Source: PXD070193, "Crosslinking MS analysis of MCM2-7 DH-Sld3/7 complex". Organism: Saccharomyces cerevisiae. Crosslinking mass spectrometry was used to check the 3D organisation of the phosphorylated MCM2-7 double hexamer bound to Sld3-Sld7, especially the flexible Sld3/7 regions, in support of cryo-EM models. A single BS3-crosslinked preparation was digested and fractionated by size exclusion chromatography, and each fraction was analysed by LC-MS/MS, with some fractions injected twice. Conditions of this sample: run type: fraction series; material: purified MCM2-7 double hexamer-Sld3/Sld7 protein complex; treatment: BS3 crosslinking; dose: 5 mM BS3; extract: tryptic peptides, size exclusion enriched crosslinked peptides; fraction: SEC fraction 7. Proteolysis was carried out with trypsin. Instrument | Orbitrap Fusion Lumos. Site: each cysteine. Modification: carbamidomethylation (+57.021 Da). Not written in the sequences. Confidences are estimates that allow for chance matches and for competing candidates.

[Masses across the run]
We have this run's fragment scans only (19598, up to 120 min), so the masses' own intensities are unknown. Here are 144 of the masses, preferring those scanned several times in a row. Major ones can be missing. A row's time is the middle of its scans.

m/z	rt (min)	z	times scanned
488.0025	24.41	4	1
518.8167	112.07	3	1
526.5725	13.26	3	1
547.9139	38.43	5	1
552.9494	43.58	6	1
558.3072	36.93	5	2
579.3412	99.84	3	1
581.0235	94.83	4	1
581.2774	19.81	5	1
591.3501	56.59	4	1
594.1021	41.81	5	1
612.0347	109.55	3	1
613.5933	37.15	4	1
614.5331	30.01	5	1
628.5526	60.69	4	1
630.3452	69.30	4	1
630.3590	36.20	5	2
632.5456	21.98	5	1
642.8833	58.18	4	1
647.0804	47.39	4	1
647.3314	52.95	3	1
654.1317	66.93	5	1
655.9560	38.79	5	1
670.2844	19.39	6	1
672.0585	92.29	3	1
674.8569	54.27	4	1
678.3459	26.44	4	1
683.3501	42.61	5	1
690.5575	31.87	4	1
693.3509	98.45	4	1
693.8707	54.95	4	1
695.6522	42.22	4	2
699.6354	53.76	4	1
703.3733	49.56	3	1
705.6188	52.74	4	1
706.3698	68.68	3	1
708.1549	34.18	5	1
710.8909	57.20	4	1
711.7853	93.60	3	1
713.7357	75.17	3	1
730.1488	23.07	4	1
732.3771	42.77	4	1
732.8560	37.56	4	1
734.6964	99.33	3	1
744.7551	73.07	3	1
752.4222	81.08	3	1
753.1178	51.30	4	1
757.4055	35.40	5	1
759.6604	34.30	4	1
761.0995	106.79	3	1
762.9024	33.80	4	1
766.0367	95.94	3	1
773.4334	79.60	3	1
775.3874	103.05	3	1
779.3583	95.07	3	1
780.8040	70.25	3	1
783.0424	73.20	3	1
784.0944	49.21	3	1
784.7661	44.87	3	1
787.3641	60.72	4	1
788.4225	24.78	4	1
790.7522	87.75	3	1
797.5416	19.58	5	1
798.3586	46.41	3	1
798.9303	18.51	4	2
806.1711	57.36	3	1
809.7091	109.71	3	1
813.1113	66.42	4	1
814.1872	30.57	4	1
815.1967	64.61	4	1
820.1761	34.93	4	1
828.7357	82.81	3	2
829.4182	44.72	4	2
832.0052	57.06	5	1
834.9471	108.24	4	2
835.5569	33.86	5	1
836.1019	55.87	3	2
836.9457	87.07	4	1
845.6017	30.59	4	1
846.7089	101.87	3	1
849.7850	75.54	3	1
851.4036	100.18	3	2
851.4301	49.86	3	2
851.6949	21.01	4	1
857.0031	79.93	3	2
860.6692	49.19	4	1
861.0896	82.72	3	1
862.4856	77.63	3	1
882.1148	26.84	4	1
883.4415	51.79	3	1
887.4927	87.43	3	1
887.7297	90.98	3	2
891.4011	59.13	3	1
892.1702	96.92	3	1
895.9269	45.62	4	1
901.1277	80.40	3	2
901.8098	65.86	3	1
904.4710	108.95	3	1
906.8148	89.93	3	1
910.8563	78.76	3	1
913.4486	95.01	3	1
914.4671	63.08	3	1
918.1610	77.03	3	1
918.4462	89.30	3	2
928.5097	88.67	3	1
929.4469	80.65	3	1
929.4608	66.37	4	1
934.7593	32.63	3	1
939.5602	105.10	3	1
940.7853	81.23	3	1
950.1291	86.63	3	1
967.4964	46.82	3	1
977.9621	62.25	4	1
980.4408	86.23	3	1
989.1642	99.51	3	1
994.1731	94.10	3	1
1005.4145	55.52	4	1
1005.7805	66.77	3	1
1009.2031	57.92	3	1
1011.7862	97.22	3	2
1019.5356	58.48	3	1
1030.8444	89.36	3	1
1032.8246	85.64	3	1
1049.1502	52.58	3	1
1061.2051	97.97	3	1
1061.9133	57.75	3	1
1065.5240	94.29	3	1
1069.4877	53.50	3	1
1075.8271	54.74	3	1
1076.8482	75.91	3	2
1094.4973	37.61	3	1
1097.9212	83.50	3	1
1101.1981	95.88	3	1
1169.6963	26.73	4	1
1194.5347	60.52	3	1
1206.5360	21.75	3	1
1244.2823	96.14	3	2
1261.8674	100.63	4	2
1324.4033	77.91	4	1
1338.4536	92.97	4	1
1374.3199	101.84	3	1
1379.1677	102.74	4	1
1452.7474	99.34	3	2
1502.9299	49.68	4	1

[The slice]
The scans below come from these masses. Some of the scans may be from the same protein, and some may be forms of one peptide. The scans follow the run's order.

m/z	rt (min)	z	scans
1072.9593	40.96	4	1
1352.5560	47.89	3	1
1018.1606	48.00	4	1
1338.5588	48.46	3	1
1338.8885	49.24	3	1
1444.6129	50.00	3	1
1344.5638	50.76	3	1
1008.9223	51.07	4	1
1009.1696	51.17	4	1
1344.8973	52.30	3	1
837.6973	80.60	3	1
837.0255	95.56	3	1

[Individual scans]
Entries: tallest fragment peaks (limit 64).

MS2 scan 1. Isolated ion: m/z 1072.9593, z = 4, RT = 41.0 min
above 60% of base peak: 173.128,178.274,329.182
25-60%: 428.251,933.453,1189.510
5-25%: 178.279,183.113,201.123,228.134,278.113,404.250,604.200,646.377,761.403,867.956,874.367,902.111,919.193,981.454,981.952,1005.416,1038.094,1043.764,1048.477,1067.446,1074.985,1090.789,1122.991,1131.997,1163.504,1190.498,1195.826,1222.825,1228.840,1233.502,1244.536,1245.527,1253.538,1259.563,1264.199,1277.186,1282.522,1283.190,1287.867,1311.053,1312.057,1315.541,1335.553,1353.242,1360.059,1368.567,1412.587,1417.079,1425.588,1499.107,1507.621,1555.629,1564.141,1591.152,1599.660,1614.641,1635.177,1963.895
Best hit: SIQVYNSNNAANYNDDQDDADERDLLGDDDGDDLEKEK
Estimated confidence: secure, 99%
Not ruled out: none
From: DNA replication licensing factor MCM3 (MCM3, P24279)
Peak labels:
| m/z | ion |
|---|---|
| 404.250 | y3 |
| 646.377 | y5 |
| 761.403 | y6 |
| 933.453 | y8 |
| 1048.477 | y9 |
| 1163.504 | y10 |
| 1335.553 | y12 |
| 981.454 | y17(2+) |
| 1131.997 | y20(2+) |
| 1189.510 | y21(2+) |
| 1253.538 | y22(2+) |
| 1311.053 | y23(2+) |
| 874.367 | y23(3+) |
| 1368.567 | y24(2+) |
| 1425.588 | y25(2+) |
| 1564.141 | y27(2+) |
| 1599.660 | y28(2+) |
| 1635.177 | y29(2+) |
| 1233.502 | y33(3+) |
| 1287.867 | y34(3+) |
| 201.123 | b2 |
| 329.182 | b3 |
| 428.251 | b4 |
| 1122.991 | y20-H2O(2+) |
| 1244.536 | y22-H2O(2+) |
| 1360.059 | y24-NH3(2+) |
| 1417.079 | y25-NH3(2+) |
| 1555.629 | y27-NH3(2+) |
| 1591.152 | y28-NH3(2+) |
| 183.113 | b2-H2O |
| 1259.563 | b12-NH3 |
| 1412.587 | b25-NH3(2+) |
| 173.128 | a2 |
| 228.134 | internal QV |
| 278.113 | internal YN |
| 981.952 | y17(2+)+i |

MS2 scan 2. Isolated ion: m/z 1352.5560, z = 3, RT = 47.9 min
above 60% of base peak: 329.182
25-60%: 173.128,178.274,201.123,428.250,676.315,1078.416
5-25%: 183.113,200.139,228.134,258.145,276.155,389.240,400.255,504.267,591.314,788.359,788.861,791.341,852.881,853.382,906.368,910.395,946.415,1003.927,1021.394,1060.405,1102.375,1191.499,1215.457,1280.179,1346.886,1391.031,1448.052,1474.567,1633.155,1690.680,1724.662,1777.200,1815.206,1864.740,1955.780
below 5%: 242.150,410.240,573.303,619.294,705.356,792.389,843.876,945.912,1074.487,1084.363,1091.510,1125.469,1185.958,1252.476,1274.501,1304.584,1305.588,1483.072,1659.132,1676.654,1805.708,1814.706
Relative to scan 1, the neutral mass is about 233.16 Da lighter. The peaks in common include that scan's b2, b3 and b4. Moved by the same mass, divided by the ion's charge: that scan's y28(2+) to 1483.072 (y26(2+) here).
Best hit: SIQVYNSNNAANYNDDQDDADERDLLGDDDGDDLEK and an aluminium ion in place of three protons (+23.958 Da), position not fixed by the fragments
Estimated confidence: probable, 90%
Not ruled out: none
From: DNA replication licensing factor MCM3 (MCM3, P24279)
Peak labels:
| m/z | ion |
|---|---|
| 276.155 | y2 |
| 389.240 | y3 |
| 504.267 | y4 |
| 619.294 | y5 |
| 676.315 | y6 |
| 791.341 | y7 |
| 906.368 | y8 |
| 1021.394 | y9 |
| 1078.416 | y10 |
| 1191.499 | y11 |
| 1304.584 | y12 |
| 788.359 | y14(2+) |
| 852.881 | y15(2+) |
| 910.395 | y16(2+) |
| 945.912 | y17(2+) |
| 1483.072 | y26(2+) |
| 1814.706 | y32(2+) |
| 201.123 | b2 |
| 329.182 | b3 |
| 428.250 | b4 |
| 591.314 | b5 |
| 705.356 | b6 |
| 792.389 | b7 |
| 1091.510 | b10 |
| 1633.155 | b29(2+) |
| 1690.680 | b30(2+) |
| 258.145 | y2-H2O |
| 1060.405 | y10-H2O |
| 843.876 | y15-H2O(2+) |
| 1185.958 | y21-NH3(2+) |
| 1474.567 | y26-NH3(2+) |
| 1724.662 | y31-NH3(2+) |
| 1805.708 | y32-H2O(2+) |
| 183.113 | b2-H2O |
| 410.240 | b4-H2O |
| 573.303 | b5-H2O |
| 1074.487 | b10-NH3 |
| 173.128 | a2 |
| 400.255 | a4 |
| 1346.886 | precursor-NH3(3+) |
| 200.139 | internal QV-CO |
| 228.134 | internal QV |
| 242.150 | internal IQ |
| 788.861 | y14(2+)+i |
| 853.382 | y15(2+)+i |
| 1305.588 | y12+i |
| 1815.206 | y32(2+)+i |

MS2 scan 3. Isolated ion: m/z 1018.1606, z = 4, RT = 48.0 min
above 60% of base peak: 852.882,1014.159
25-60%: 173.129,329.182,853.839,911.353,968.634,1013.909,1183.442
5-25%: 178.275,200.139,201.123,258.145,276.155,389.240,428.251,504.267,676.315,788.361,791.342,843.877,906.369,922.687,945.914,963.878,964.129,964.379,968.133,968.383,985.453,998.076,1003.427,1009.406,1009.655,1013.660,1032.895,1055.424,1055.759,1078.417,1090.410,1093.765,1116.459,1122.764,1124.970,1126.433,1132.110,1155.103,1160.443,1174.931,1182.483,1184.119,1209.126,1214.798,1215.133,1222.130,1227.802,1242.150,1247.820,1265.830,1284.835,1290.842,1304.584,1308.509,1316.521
Compared with scan 2, this peptide measures about 13.97 Da heavier. Shared peaks include that scan's y6, y7, y8, y10, y12, y14(2+), y15(2+) and y17(2+).
Best hit: SIQVYNSNNAANYNDDQDDADERDLLGDDDGDDLEK plus a calcium ion in place of two protons (+37.947 Da), site not determined
Estimated confidence: probable, 90%
Not ruled out: none
From: DNA replication licensing factor MCM3 (MCM3, P24279)
Peak labels:
| m/z | ion |
|---|---|
| 276.155 | y2 |
| 389.240 | y3 |
| 504.267 | y4 |
| 676.315 | y6 |
| 791.342 | y7 |
| 906.369 | y8 |
| 1078.417 | y10 |
| 1304.584 | y12 |
| 788.361 | y14(2+) |
| 852.882 | y15(2+) |
| 945.914 | y17(2+) |
| 1003.427 | y18(2+) |
| 1124.970 | y20(2+) |
| 1182.483 | y21(2+) |
| 1160.443 | y31(3+) |
| 1214.798 | y32(3+) |
| 1247.820 | y33(3+) |
| 968.133 | y34(4+) |
| 201.123 | b2 |
| 329.182 | b3 |
| 428.251 | b4 |
| 258.145 | y2-H2O |
| 843.877 | y15-H2O(2+) |
| 1116.459 | y20-NH3(2+) |
| 173.129 | a2 |
| 1013.660 | precursor-H2O(4+) |
| 1013.909 | precursor-NH3(4+) |
| 968.383 | y34(4+)+i |
| 968.634 | y34(4+)+2i |
| 1014.159 | precursor-NH3(4+)+i |
| 1215.133 | y32(3+)+i |

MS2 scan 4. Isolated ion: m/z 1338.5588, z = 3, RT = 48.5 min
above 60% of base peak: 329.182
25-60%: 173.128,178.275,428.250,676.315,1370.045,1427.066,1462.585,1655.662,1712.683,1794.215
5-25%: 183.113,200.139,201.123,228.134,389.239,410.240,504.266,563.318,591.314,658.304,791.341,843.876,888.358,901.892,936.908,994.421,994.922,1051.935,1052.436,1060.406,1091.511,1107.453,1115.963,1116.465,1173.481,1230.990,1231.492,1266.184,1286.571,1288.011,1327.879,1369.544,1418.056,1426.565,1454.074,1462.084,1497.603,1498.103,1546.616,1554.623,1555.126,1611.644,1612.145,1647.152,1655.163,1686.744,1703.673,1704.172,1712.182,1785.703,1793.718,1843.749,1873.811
Relative to scan 2, this peptide measures about 41.99 Da lighter. The peaks in common include scan 2's b3, b4, b5, b10, y3, y4, y6 and y7. Moved by the same mass, divided by the ion's charge: scan 2's y26(2+) to 1462.084, y32(2+) to 1793.718.
Best hit: SIQVYNSNNAANYNDDQDDADERDLLGDD(-h2o)DGDDLEK
Estimated confidence: favoured, 75%
Not ruled out: SIQVYNSNNAANYNDDQDDADERDLLGD(-h2o)DDGDDLEK, outside chance, 10%
Localization is not certain.
From: DNA replication licensing factor MCM3 (MCM3, P24279)
Peak labels (top candidate):
| m/z | ion |
|---|---|
| 389.239 | y3 |
| 504.266 | y4 |
| 676.315 | y6 |
| 791.341 | y7 |
| 888.358 | y8 |
| 1060.406 | y10 |
| 1173.481 | y11 |
| 1286.571 | y12 |
| 1686.744 | y15 |
| 843.876 | y15(2+) |
| 936.908 | y17(2+) |
| 994.421 | y18(2+) |
| 1051.935 | y19(2+) |
| 1115.963 | y20(2+) |
| 1230.990 | y22(2+) |
| 1288.011 | y23(2+) |
| 1369.544 | y24(2+) |
| 1426.565 | y25(2+) |
| 1462.084 | y26(2+) |
| 1497.603 | y27(2+) |
| 1554.623 | y28(2+) |
| 1611.644 | y29(2+) |
| 1655.163 | y30(2+) |
| 1712.182 | y31(2+) |
| 1793.718 | y32(2+) |
| 201.123 | b2 |
| 329.182 | b3 |
| 428.250 | b4 |
| 591.314 | b5 |
| 1091.511 | b10 |
| 658.304 | y6-H2O |
| 1107.453 | y20-NH3(2+) |
| 1418.056 | y25-NH3(2+) |
| 1703.673 | y31-NH3(2+) |
| 183.113 | b2-H2O |
| 410.240 | b4-H2O |
| 173.128 | a2 |
| 563.318 | a5 |
| 200.139 | internal QV-CO |
| 228.134 | internal QV |
| 994.922 | y18(2+)+i |
| 1052.436 | y19(2+)+i |
| 1116.465 | y20(2+)+i |
| 1231.492 | y22(2+)+i |
| 1370.045 | y24(2+)+i |
| 1427.066 | y25(2+)+i |
| 1462.585 | y26(2+)+i |
| 1498.103 | y27(2+)+i |
| 1555.126 | y28(2+)+i |
| 1612.145 | y29(2+)+i |
| 1704.172 | y31-NH3(2+)+i |
| 1712.683 | y31(2+)+i |

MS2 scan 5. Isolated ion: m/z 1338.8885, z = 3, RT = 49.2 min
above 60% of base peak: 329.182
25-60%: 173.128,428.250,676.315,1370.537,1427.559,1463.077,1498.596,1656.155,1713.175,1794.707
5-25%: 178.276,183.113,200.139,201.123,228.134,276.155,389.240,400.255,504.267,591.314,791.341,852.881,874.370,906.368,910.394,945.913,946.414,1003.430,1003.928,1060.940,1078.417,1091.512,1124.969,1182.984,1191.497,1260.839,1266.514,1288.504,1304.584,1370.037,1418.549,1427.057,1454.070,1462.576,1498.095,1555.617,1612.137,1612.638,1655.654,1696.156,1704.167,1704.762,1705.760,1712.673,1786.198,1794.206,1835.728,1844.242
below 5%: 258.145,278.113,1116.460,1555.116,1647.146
Against scan 2, the neutral mass is about 41.00 Da lighter. Recurring here: that scan's y7, y8, y10, y11, y12, y15(2+), y16(2+) and y17(2+). Shifted by that mass, divided by the ion's charge: scan 2's y26(2+) to 1462.576, y32(2+) to 1794.206.
Best hit: SIQVYNSNNAANYN(-nh3)DDQDDADERDLLGDDDGDDLEK
Estimated confidence: favoured, 65%
Not ruled out: SIQVYNSNNAANYNDDQ(-nh3)DDADERDLLGDDDGDDLEK, outside chance, 5%
Localization is not certain.
From: DNA replication licensing factor MCM3 (MCM3, P24279), if the peptide is right
Peak labels (top candidate):
| m/z | ion |
|---|---|
| 276.155 | y2 |
| 389.240 | y3 |
| 504.267 | y4 |
| 676.315 | y6 |
| 791.341 | y7 |
| 906.368 | y8 |
| 1078.417 | y10 |
| 1191.497 | y11 |
| 1304.584 | y12 |
| 1704.762 | y15 |
| 852.881 | y15(2+) |
| 910.394 | y16(2+) |
| 945.913 | y17(2+) |
| 1003.430 | y18(2+) |
| 1060.940 | y19(2+) |
| 1124.969 | y20(2+) |
| 1288.504 | y23(2+) |
| 1370.037 | y24(2+) |
| 1427.057 | y25(2+) |
| 1462.576 | y26(2+) |
| 1498.095 | y27(2+) |
| 1555.116 | y28(2+) |
| 1612.137 | y29(2+) |
| 1655.654 | y30(2+) |
| 1712.673 | y31(2+) |
| 1794.206 | y32(2+) |
| 201.123 | b2 |
| 329.182 | b3 |
| 428.250 | b4 |
| 591.314 | b5 |
| 1091.512 | b10 |
| 258.145 | y2-H2O |
| 1116.460 | y20-NH3(2+) |
| 1418.549 | y25-NH3(2+) |
| 1454.070 | y26-NH3(2+) |
| 1647.146 | y30-NH3(2+) |
| 1704.167 | y31-NH3(2+) |
| 183.113 | b2-H2O |
| 173.128 | a2 |
| 400.255 | a4 |
| 200.139 | internal QV-CO |
| 228.134 | internal QV |
| 278.113 | internal YN |
| 946.414 | y17(2+)+i |
| 1003.928 | y18(2+)+i |
| 1370.537 | y24(2+)+i |
| 1427.559 | y25(2+)+i |
| 1463.077 | y26(2+)+i |
| 1498.596 | y27(2+)+i |
| 1555.617 | y28(2+)+i |
| 1612.638 | y29(2+)+i |
| 1656.155 | y30(2+)+i |
| 1705.760 | y15+i |
| 1713.175 | y31(2+)+i |
| 1794.707 | y32(2+)+i |

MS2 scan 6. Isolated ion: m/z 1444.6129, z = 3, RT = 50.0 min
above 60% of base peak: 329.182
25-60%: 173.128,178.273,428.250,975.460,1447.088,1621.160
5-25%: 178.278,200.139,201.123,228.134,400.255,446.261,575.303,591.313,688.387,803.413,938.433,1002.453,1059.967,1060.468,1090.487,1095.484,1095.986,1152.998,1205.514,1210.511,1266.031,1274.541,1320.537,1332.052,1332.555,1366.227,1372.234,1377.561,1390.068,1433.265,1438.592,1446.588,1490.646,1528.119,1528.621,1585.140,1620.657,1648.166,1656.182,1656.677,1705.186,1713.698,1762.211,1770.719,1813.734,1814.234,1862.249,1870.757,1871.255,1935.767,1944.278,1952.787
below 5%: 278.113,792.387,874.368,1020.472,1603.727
Best hit: SIQVYNSNN(deam)AANYNDDQDDADERDLLGDDDGDDLEK(ac)EK
Estimated confidence: outside chance, 25%
Not ruled out: SIQVYNSNNAAN(deam)YNDDQDDADERDLLGDDDGDDLEK(ac)EK, outside chance, 25%; SIQVYNSNNAANYNDDQDDADERDLLGDDDGDDLEK(ac)EK at M+1, outside chance, 20%; SIQVYNSNNAANYNDDQDDADERDLLGDDDGDDLEKEK(ac) at M+1, outside chance, 10%
From: DNA replication licensing factor MCM3 (MCM3, P24279), if the peptide is right
Peak labels (top candidate):
| m/z | ion |
|---|---|
| 446.261 | y3 |
| 575.303 | y4 |
| 688.387 | y5 |
| 803.413 | y6 |
| 975.460 | y8 |
| 1090.487 | y9 |
| 1205.514 | y10 |
| 1320.537 | y11 |
| 1377.561 | y12 |
| 1490.646 | y13 |
| 1603.727 | y14 |
| 1002.453 | y17(2+) |
| 1059.967 | y18(2+) |
| 1095.484 | y19(2+) |
| 1152.998 | y20(2+) |
| 1210.511 | y21(2+) |
| 1274.541 | y22(2+) |
| 1332.052 | y23(2+) |
| 1446.588 | y25(2+) |
| 1528.119 | y26(2+) |
| 1585.140 | y27(2+) |
| 1620.657 | y28(2+) |
| 1656.182 | y29(2+) |
| 1713.698 | y30(2+) |
| 1770.719 | y31(2+) |
| 1814.234 | y32(2+) |
| 1871.255 | y33(2+) |
| 1952.787 | y34(2+) |
| 201.123 | b2 |
| 329.182 | b3 |
| 428.250 | b4 |
| 591.313 | b5 |
| 792.387 | b7 |
| 1266.031 | y22-NH3(2+) |
| 1705.186 | y30-NH3(2+) |
| 1762.211 | y31-NH3(2+) |
| 1862.249 | y33-H2O(2+) |
| 1944.278 | y34-NH3(2+) |
| 1870.757 | b34-NH3(2+) |
| 173.128 | a2 |
| 400.255 | a4 |
| 1438.592 | precursor-H2O(3+) |
| 200.139 | internal QV-CO |
| 228.134 | internal QV |
| 278.113 | internal YN |
| 1060.468 | y18(2+)+i |
| 1095.986 | y19(2+)+i |
| 1332.555 | y23(2+)+i |
| 1447.088 | y25(2+)+i |
| 1528.621 | y26(2+)+i |
| 1621.160 | y28(2+)+i |
| 1656.677 | y29(2+)+i |

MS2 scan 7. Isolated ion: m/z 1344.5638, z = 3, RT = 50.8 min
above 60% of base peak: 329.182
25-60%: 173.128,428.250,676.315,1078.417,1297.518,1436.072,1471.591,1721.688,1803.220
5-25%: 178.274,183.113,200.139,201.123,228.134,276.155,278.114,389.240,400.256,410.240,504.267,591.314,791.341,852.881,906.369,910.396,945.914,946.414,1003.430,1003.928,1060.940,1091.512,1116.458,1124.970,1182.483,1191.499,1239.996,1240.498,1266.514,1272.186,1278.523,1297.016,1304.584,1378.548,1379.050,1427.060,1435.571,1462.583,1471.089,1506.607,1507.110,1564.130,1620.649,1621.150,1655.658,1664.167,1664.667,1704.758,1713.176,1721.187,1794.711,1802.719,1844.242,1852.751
Against scan 2, this peptide measures about 23.98 Da lighter. Shared peaks include that scan's y7, y8, y10, y11, y12, y15(2+), y16(2+) and y17(2+). Shifted by that mass, divided by the ion's charge: scan 2's y26(2+) to 1471.089, y32(2+) to 1802.719.
Best hit: SIQVYNSNNAANYNDDQDDADERDLLGDDDGDDLEK
Estimated confidence: secure, 99%
Not ruled out: none
From: DNA replication licensing factor MCM3 (MCM3, P24279)
Peak labels:
| m/z | ion |
|---|---|
| 276.155 | y2 |
| 389.240 | y3 |
| 504.267 | y4 |
| 676.315 | y6 |
| 791.341 | y7 |
| 906.369 | y8 |
| 1078.417 | y10 |
| 1191.499 | y11 |
| 1304.584 | y12 |
| 1704.758 | y15 |
| 852.881 | y15(2+) |
| 910.396 | y16(2+) |
| 945.914 | y17(2+) |
| 1003.430 | y18(2+) |
| 1060.940 | y19(2+) |
| 1124.970 | y20(2+) |
| 1182.483 | y21(2+) |
| 1239.996 | y22(2+) |
| 1297.016 | y23(2+) |
| 1378.548 | y24(2+) |
| 1435.571 | y25(2+) |
| 1471.089 | y26(2+) |
| 1506.607 | y27(2+) |
| 1620.649 | y29(2+) |
| 1664.167 | y30(2+) |
| 1721.187 | y31(2+) |
| 1802.719 | y32(2+) |
| 201.123 | b2 |
| 329.182 | b3 |
| 428.250 | b4 |
| 591.314 | b5 |
| 1091.512 | b10 |
| 1116.458 | y20-NH3(2+) |
| 1427.060 | y25-NH3(2+) |
| 1462.583 | y26-NH3(2+) |
| 1655.658 | y30-NH3(2+) |
| 183.113 | b2-H2O |
| 410.240 | b4-H2O |
| 173.128 | a2 |
| 400.256 | a4 |
| 200.139 | internal QV-CO |
| 228.134 | internal QV |
| 278.114 | internal YN |
| 946.414 | y17(2+)+i |
| 1003.928 | y18(2+)+i |
| 1240.498 | y22(2+)+i |
| 1297.518 | y23(2+)+i |
| 1379.050 | y24(2+)+i |
| 1436.072 | y25(2+)+i |
| 1471.591 | y26(2+)+i |
| 1507.110 | y27(2+)+i |
| 1621.150 | y29(2+)+i |
| 1664.667 | y30(2+)+i |
| 1721.688 | y31(2+)+i |
| 1803.220 | y32(2+)+i |

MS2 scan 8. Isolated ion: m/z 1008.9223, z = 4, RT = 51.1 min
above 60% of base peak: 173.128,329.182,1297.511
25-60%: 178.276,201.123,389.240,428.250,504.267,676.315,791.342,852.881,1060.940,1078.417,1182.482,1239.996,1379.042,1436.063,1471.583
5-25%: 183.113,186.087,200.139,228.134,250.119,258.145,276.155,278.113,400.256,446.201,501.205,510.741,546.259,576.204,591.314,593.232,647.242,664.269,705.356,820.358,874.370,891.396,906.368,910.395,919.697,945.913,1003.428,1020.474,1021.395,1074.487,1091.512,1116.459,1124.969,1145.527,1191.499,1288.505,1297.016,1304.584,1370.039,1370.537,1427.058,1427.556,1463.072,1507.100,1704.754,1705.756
Compared with scan 7, the neutral mass is about 0.99 Da heavier. The peaks in common include that scan's y15(2+), y16(2+), y17(2+), y18(2+), y19(2+), y20(2+), y21(2+) and y22(2+). Shifted by that mass, divided by the ion's charge: that scan's y23(2+) to 1297.511, y24(2+) to 1379.042, y25(2+) to 1436.063, y26(2+) to 1471.583, y27(2+) to 1507.100.
Best hit: SIQVYNSNNAANYN(deam)DDQDDADERDLLGDDDGDDLEK
Estimated confidence: probable, 85%
Not ruled out: SIQVYNSNNAAN(deam)YNDDQDDADERDLLGDDDGDDLEK, outside chance, 15%
Localization is not certain.
From: DNA replication licensing factor MCM3 (MCM3, P24279)
Peak labels (top candidate):
| m/z | ion |
|---|---|
| 276.155 | y2 |
| 389.240 | y3 |
| 504.267 | y4 |
| 676.315 | y6 |
| 791.342 | y7 |
| 906.368 | y8 |
| 1021.395 | y9 |
| 1078.417 | y10 |
| 1191.499 | y11 |
| 1304.584 | y12 |
| 1704.754 | y15 |
| 852.881 | y15(2+) |
| 910.395 | y16(2+) |
| 945.913 | y17(2+) |
| 1003.428 | y18(2+) |
| 1060.940 | y19(2+) |
| 1124.969 | y20(2+) |
| 1182.482 | y21(2+) |
| 1239.996 | y22(2+) |
| 1297.511 | y23(2+) |
| 1379.042 | y24(2+) |
| 919.697 | y24(3+) |
| 1436.063 | y25(2+) |
| 1471.583 | y26(2+) |
| 1507.100 | y27(2+) |
| 201.123 | b2 |
| 329.182 | b3 |
| 428.250 | b4 |
| 591.314 | b5 |
| 705.356 | b6 |
| 1020.474 | b9 |
| 1091.512 | b10 |
| 258.145 | y2-H2O |
| 1116.459 | y20-NH3(2+) |
| 1288.505 | y23-H2O(2+) |
| 1370.039 | y24-H2O(2+) |
| 1370.537 | y24-NH3(2+) |
| 1427.058 | y25-H2O(2+) |
| 1427.556 | y25-NH3(2+) |
| 1463.072 | y26-NH3(2+) |
| 183.113 | b2-H2O |
| 1074.487 | b10-NH3 |
| 1145.527 | b11-NH3 |
| 173.128 | a2 |
| 400.256 | a4 |
| 186.087 | internal NA |
| 200.139 | internal QV-CO |
| 228.134 | internal QV |
| 250.119 | internal YN-CO |
| 278.113 | internal YN |
| 1705.756 | y15+i |

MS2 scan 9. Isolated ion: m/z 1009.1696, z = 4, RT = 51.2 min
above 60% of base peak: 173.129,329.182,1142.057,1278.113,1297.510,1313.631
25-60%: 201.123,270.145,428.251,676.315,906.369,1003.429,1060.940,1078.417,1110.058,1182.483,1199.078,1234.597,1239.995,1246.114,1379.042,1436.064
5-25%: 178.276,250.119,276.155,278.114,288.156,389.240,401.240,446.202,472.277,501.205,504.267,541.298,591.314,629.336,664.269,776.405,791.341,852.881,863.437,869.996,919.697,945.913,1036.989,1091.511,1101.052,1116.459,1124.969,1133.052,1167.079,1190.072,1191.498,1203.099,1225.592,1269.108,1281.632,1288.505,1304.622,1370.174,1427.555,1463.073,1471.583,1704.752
Best hit: SIQVYNSNNAANYN(deam)DDQDDADERDLLGDDDGDDLEK at M+1
Estimated confidence: probable, 85%
Not ruled out: none
From: DNA replication licensing factor MCM3 (MCM3, P24279)
Peak labels:
| m/z | ion |
|---|---|
| 276.155 | y2 |
| 389.240 | y3 |
| 504.267 | y4 |
| 676.315 | y6 |
| 791.341 | y7 |
| 906.369 | y8 |
| 1078.417 | y10 |
| 1191.498 | y11 |
| 1704.752 | y15 |
| 852.881 | y15(2+) |
| 945.913 | y17(2+) |
| 1003.429 | y18(2+) |
| 1060.940 | y19(2+) |
| 1124.969 | y20(2+) |
| 1182.483 | y21(2+) |
| 1239.995 | y22(2+) |
| 1297.510 | y23(2+) |
| 1379.042 | y24(2+) |
| 919.697 | y24(3+) |
| 1436.064 | y25(2+) |
| 1471.583 | y26(2+) |
| 201.123 | b2 |
| 329.182 | b3 |
| 428.251 | b4 |
| 591.314 | b5 |
| 1091.511 | b10 |
| 1116.459 | y20-NH3(2+) |
| 1288.505 | y23-H2O(2+) |
| 1427.555 | y25-NH3(2+) |
| 1463.073 | y26-NH3(2+) |
| 173.129 | a2 |
| 250.119 | internal YN-CO |
| 278.114 | internal YN |

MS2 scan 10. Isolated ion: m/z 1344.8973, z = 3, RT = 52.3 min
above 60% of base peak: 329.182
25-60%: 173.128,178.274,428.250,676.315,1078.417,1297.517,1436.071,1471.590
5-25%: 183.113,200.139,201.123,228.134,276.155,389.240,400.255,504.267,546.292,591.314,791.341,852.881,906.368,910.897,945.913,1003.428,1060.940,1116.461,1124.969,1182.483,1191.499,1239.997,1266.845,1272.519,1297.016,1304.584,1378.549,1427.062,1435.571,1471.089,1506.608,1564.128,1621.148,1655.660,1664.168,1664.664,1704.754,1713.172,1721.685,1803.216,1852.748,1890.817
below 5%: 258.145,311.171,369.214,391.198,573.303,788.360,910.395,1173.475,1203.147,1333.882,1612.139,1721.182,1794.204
Same neutral mass as scan 8, at another charge. A modification may sit on another residue here, which would move the fragments between the two sites. Shared peaks include scan 8's y15(2+), y16(2+), y17(2+), y18(2+), y19(2+), y20(2+), y21(2+) and y22(2+).
Best hit: SIQVYNSNN(deam)AANYNDDQDDADERDLLGDDDGDDLEK
Estimated confidence: probable, 85%
Not ruled out: SIQVYNSN(deam)NAANYNDDQDDADERDLLGDDDGDDLEK, outside chance, 10%
Localization is not certain.
From: DNA replication licensing factor MCM3 (MCM3, P24279)
Peak labels (top candidate):
| m/z | ion |
|---|---|
| 276.155 | y2 |
| 389.240 | y3 |
| 504.267 | y4 |
| 676.315 | y6 |
| 791.341 | y7 |
| 906.368 | y8 |
| 1078.417 | y10 |
| 1191.499 | y11 |
| 1304.584 | y12 |
| 788.360 | y14(2+) |
| 1704.754 | y15 |
| 852.881 | y15(2+) |
| 910.395 | y16(2+) |
| 1890.817 | y17 |
| 945.913 | y17(2+) |
| 1003.428 | y18(2+) |
| 1060.940 | y19(2+) |
| 1124.969 | y20(2+) |
| 1182.483 | y21(2+) |
| 1239.997 | y22(2+) |
| 1297.016 | y23(2+) |
| 1378.549 | y24(2+) |
| 1435.571 | y25(2+) |
| 1471.089 | y26(2+) |
| 1506.608 | y27(2+) |
| 1621.148 | y29(2+) |
| 1664.664 | y30(2+) |
| 1721.685 | y31(2+) |
| 1803.216 | y32(2+) |
| 1852.748 | y33(2+) |
| 201.123 | b2 |
| 329.182 | b3 |
| 428.250 | b4 |
| 591.314 | b5 |
| 258.145 | y2-H2O |
| 1116.461 | y20-NH3(2+) |
| 1427.062 | y25-NH3(2+) |
| 1612.139 | y29-H2O(2+) |
| 1655.660 | y30-H2O(2+) |
| 1713.172 | y31-NH3(2+) |
| 1794.204 | y32-H2O(2+) |
| 183.113 | b2-H2O |
| 311.171 | b3-H2O |
| 573.303 | b5-H2O |
| 173.128 | a2 |
| 400.255 | a4 |
| 200.139 | internal QV-CO |
| 228.134 | internal QV |
| 391.198 | internal QVY |
| 910.897 | y16(2+)+i |
| 1297.517 | y23(2+)+i |
| 1436.071 | y25(2+)+i |
| 1471.590 | y26(2+)+i |

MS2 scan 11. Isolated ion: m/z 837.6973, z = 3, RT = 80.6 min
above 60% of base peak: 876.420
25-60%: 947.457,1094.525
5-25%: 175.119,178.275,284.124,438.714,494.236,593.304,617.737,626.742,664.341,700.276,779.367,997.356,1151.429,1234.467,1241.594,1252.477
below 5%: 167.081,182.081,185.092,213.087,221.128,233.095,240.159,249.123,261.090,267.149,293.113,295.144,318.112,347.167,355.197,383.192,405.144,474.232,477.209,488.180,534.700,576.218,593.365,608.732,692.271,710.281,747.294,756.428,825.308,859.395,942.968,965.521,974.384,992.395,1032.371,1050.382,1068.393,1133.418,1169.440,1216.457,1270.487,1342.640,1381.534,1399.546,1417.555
Best hit: MEGSTGFDGDATTFFAPDAVFGDR
Estimated confidence: secure, 99%
Not ruled out: none
From: DNA replication licensing factor MCM3 (MCM3, P24279)
Peak labels:
| m/z | ion |
|---|---|
| 175.119 | y1 |
| 347.167 | y3 |
| 494.236 | y4 |
| 593.304 | y5 |
| 664.341 | y6 |
| 779.367 | y7 |
| 876.420 | y8 |
| 438.714 | y8(2+) |
| 947.457 | y9 |
| 474.232 | y9(2+) |
| 1094.525 | y10 |
| 1241.594 | y11 |
| 1342.640 | y12 |
| 261.090 | b2 |
| 318.112 | b3 |
| 405.144 | b4 |
| 710.281 | b7 |
| 825.308 | b8 |
| 997.356 | b10 |
| 1068.393 | b11 |
| 1169.440 | b12 |
| 1270.487 | b13 |
| 1417.555 | b14 |
| 477.209 | y4-NH3 |
| 859.395 | y8-NH3 |
| 488.180 | b5-H2O |
| 692.271 | b7-H2O |
| 1050.382 | b11-H2O |
| 1151.429 | b12-H2O |
| 1252.477 | b13-H2O |
| 1399.546 | b14-H2O |
| 233.095 | a2 |
| 185.092 | internal PD-CO |
| 213.087 | internal PD |
| 221.128 | internal TF-CO |
| 249.123 | internal TF |
| 267.149 | internal FF-CO |
| 284.124 | internal APD |
| 295.144 | internal FF |
| 383.192 | internal PDAV |

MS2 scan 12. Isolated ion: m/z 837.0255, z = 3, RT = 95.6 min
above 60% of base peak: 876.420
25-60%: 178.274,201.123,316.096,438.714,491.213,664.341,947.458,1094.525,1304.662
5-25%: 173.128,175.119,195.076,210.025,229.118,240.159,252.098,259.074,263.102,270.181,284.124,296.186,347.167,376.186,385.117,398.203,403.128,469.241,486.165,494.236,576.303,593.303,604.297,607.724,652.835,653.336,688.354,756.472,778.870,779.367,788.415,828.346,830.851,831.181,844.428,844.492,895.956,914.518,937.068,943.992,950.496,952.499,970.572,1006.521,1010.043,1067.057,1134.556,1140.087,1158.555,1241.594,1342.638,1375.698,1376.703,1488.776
Compared with scan 11, the neutral mass is about 2.02 Da lighter. Recurring here: that scan's y6, y7, y8, y8(2+), y9, y10, y11 and y12. Moved by the same mass: that scan's b2 to 259.074, b3 to 316.096, b4 to 403.128.
Best hit: M(ox)E(-h2o)GSTGFDGDATTFFAPDAVFGDR
Estimated confidence: probable, 85%
Not ruled out: none
From: DNA replication licensing factor MCM3 (MCM3, P24279)
Peak labels:
| m/z | ion |
|---|---|
| 175.119 | y1 |
| 347.167 | y3 |
| 494.236 | y4 |
| 593.303 | y5 |
| 664.341 | y6 |
| 779.367 | y7 |
| 876.420 | y8 |
| 438.714 | y8(2+) |
| 947.458 | y9 |
| 1094.525 | y10 |
| 1241.594 | y11 |
| 1342.638 | y12 |
| 259.074 | b2 |
| 316.096 | b3 |
| 403.128 | b4 |
| 195.076 | b2-CH4SO |
| 252.098 | b3-CH4SO |
| 385.117 | b4-H2O |
| 486.165 | b5-H2O |
| 263.102 | internal FD |
| 284.124 | internal APD |

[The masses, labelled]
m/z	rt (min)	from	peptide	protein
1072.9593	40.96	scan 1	SIQVYNSNNAANYNDDQDDADERDLLGDDDGDDLEKEK	MCM3
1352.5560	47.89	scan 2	SIQVYNSNNAANYNDDQDDADERDLLGDDDGDDLEK with an aluminium ion in place of three protons (+23.958 Da); the site is not settled	MCM3
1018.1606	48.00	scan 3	SIQVYNSNNAANYNDDQDDADERDLLGDDDGDDLEK with a calcium ion in place of two protons (+37.947 Da) (unlocalised)	MCM3
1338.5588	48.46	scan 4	SIQVYNSNNAANYNDDQDDADERDLLGDD(-h2o)DGDDLEK (site uncertain)	MCM3
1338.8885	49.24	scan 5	SIQVYNSNNAANYN(-nh3)DDQDDADERDLLGDDDGDDLEK (uncertain)	MCM3, if the peptide is right
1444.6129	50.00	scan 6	SIQVYNSNN(deam)AANYNDDQDDADERDLLGDDDGDDLEK(ac)EK (only a guess)	MCM3, if the peptide is right
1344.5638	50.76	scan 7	SIQVYNSNNAANYNDDQDDADERDLLGDDDGDDLEK	MCM3
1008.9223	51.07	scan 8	SIQVYNSNNAANYN(deam)DDQDDADERDLLGDDDGDDLEK (site uncertain)	MCM3
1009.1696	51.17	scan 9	SIQVYNSNNAANYN(deam)DDQDDADERDLLGDDDGDDLEK at M+1	MCM3
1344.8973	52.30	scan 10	SIQVYNSNN(deam)AANYNDDQDDADERDLLGDDDGDDLEK (site uncertain)	MCM3
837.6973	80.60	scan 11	MEGSTGFDGDATTFFAPDAVFGDR	MCM3
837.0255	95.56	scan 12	M(ox)E(-h2o)GSTGFDGDATTFFAPDAVFGDR	MCM3

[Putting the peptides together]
- Scans 1, 2, 3, 4, 7, 8, 9, 10, 11 and 12: 3 peptides of DNA replication licensing factor MCM3 (MCM3, P24279). These scans cover residues 1-24 and 44-81 of its 971 residues. Scans 5 and 6 may belong here too.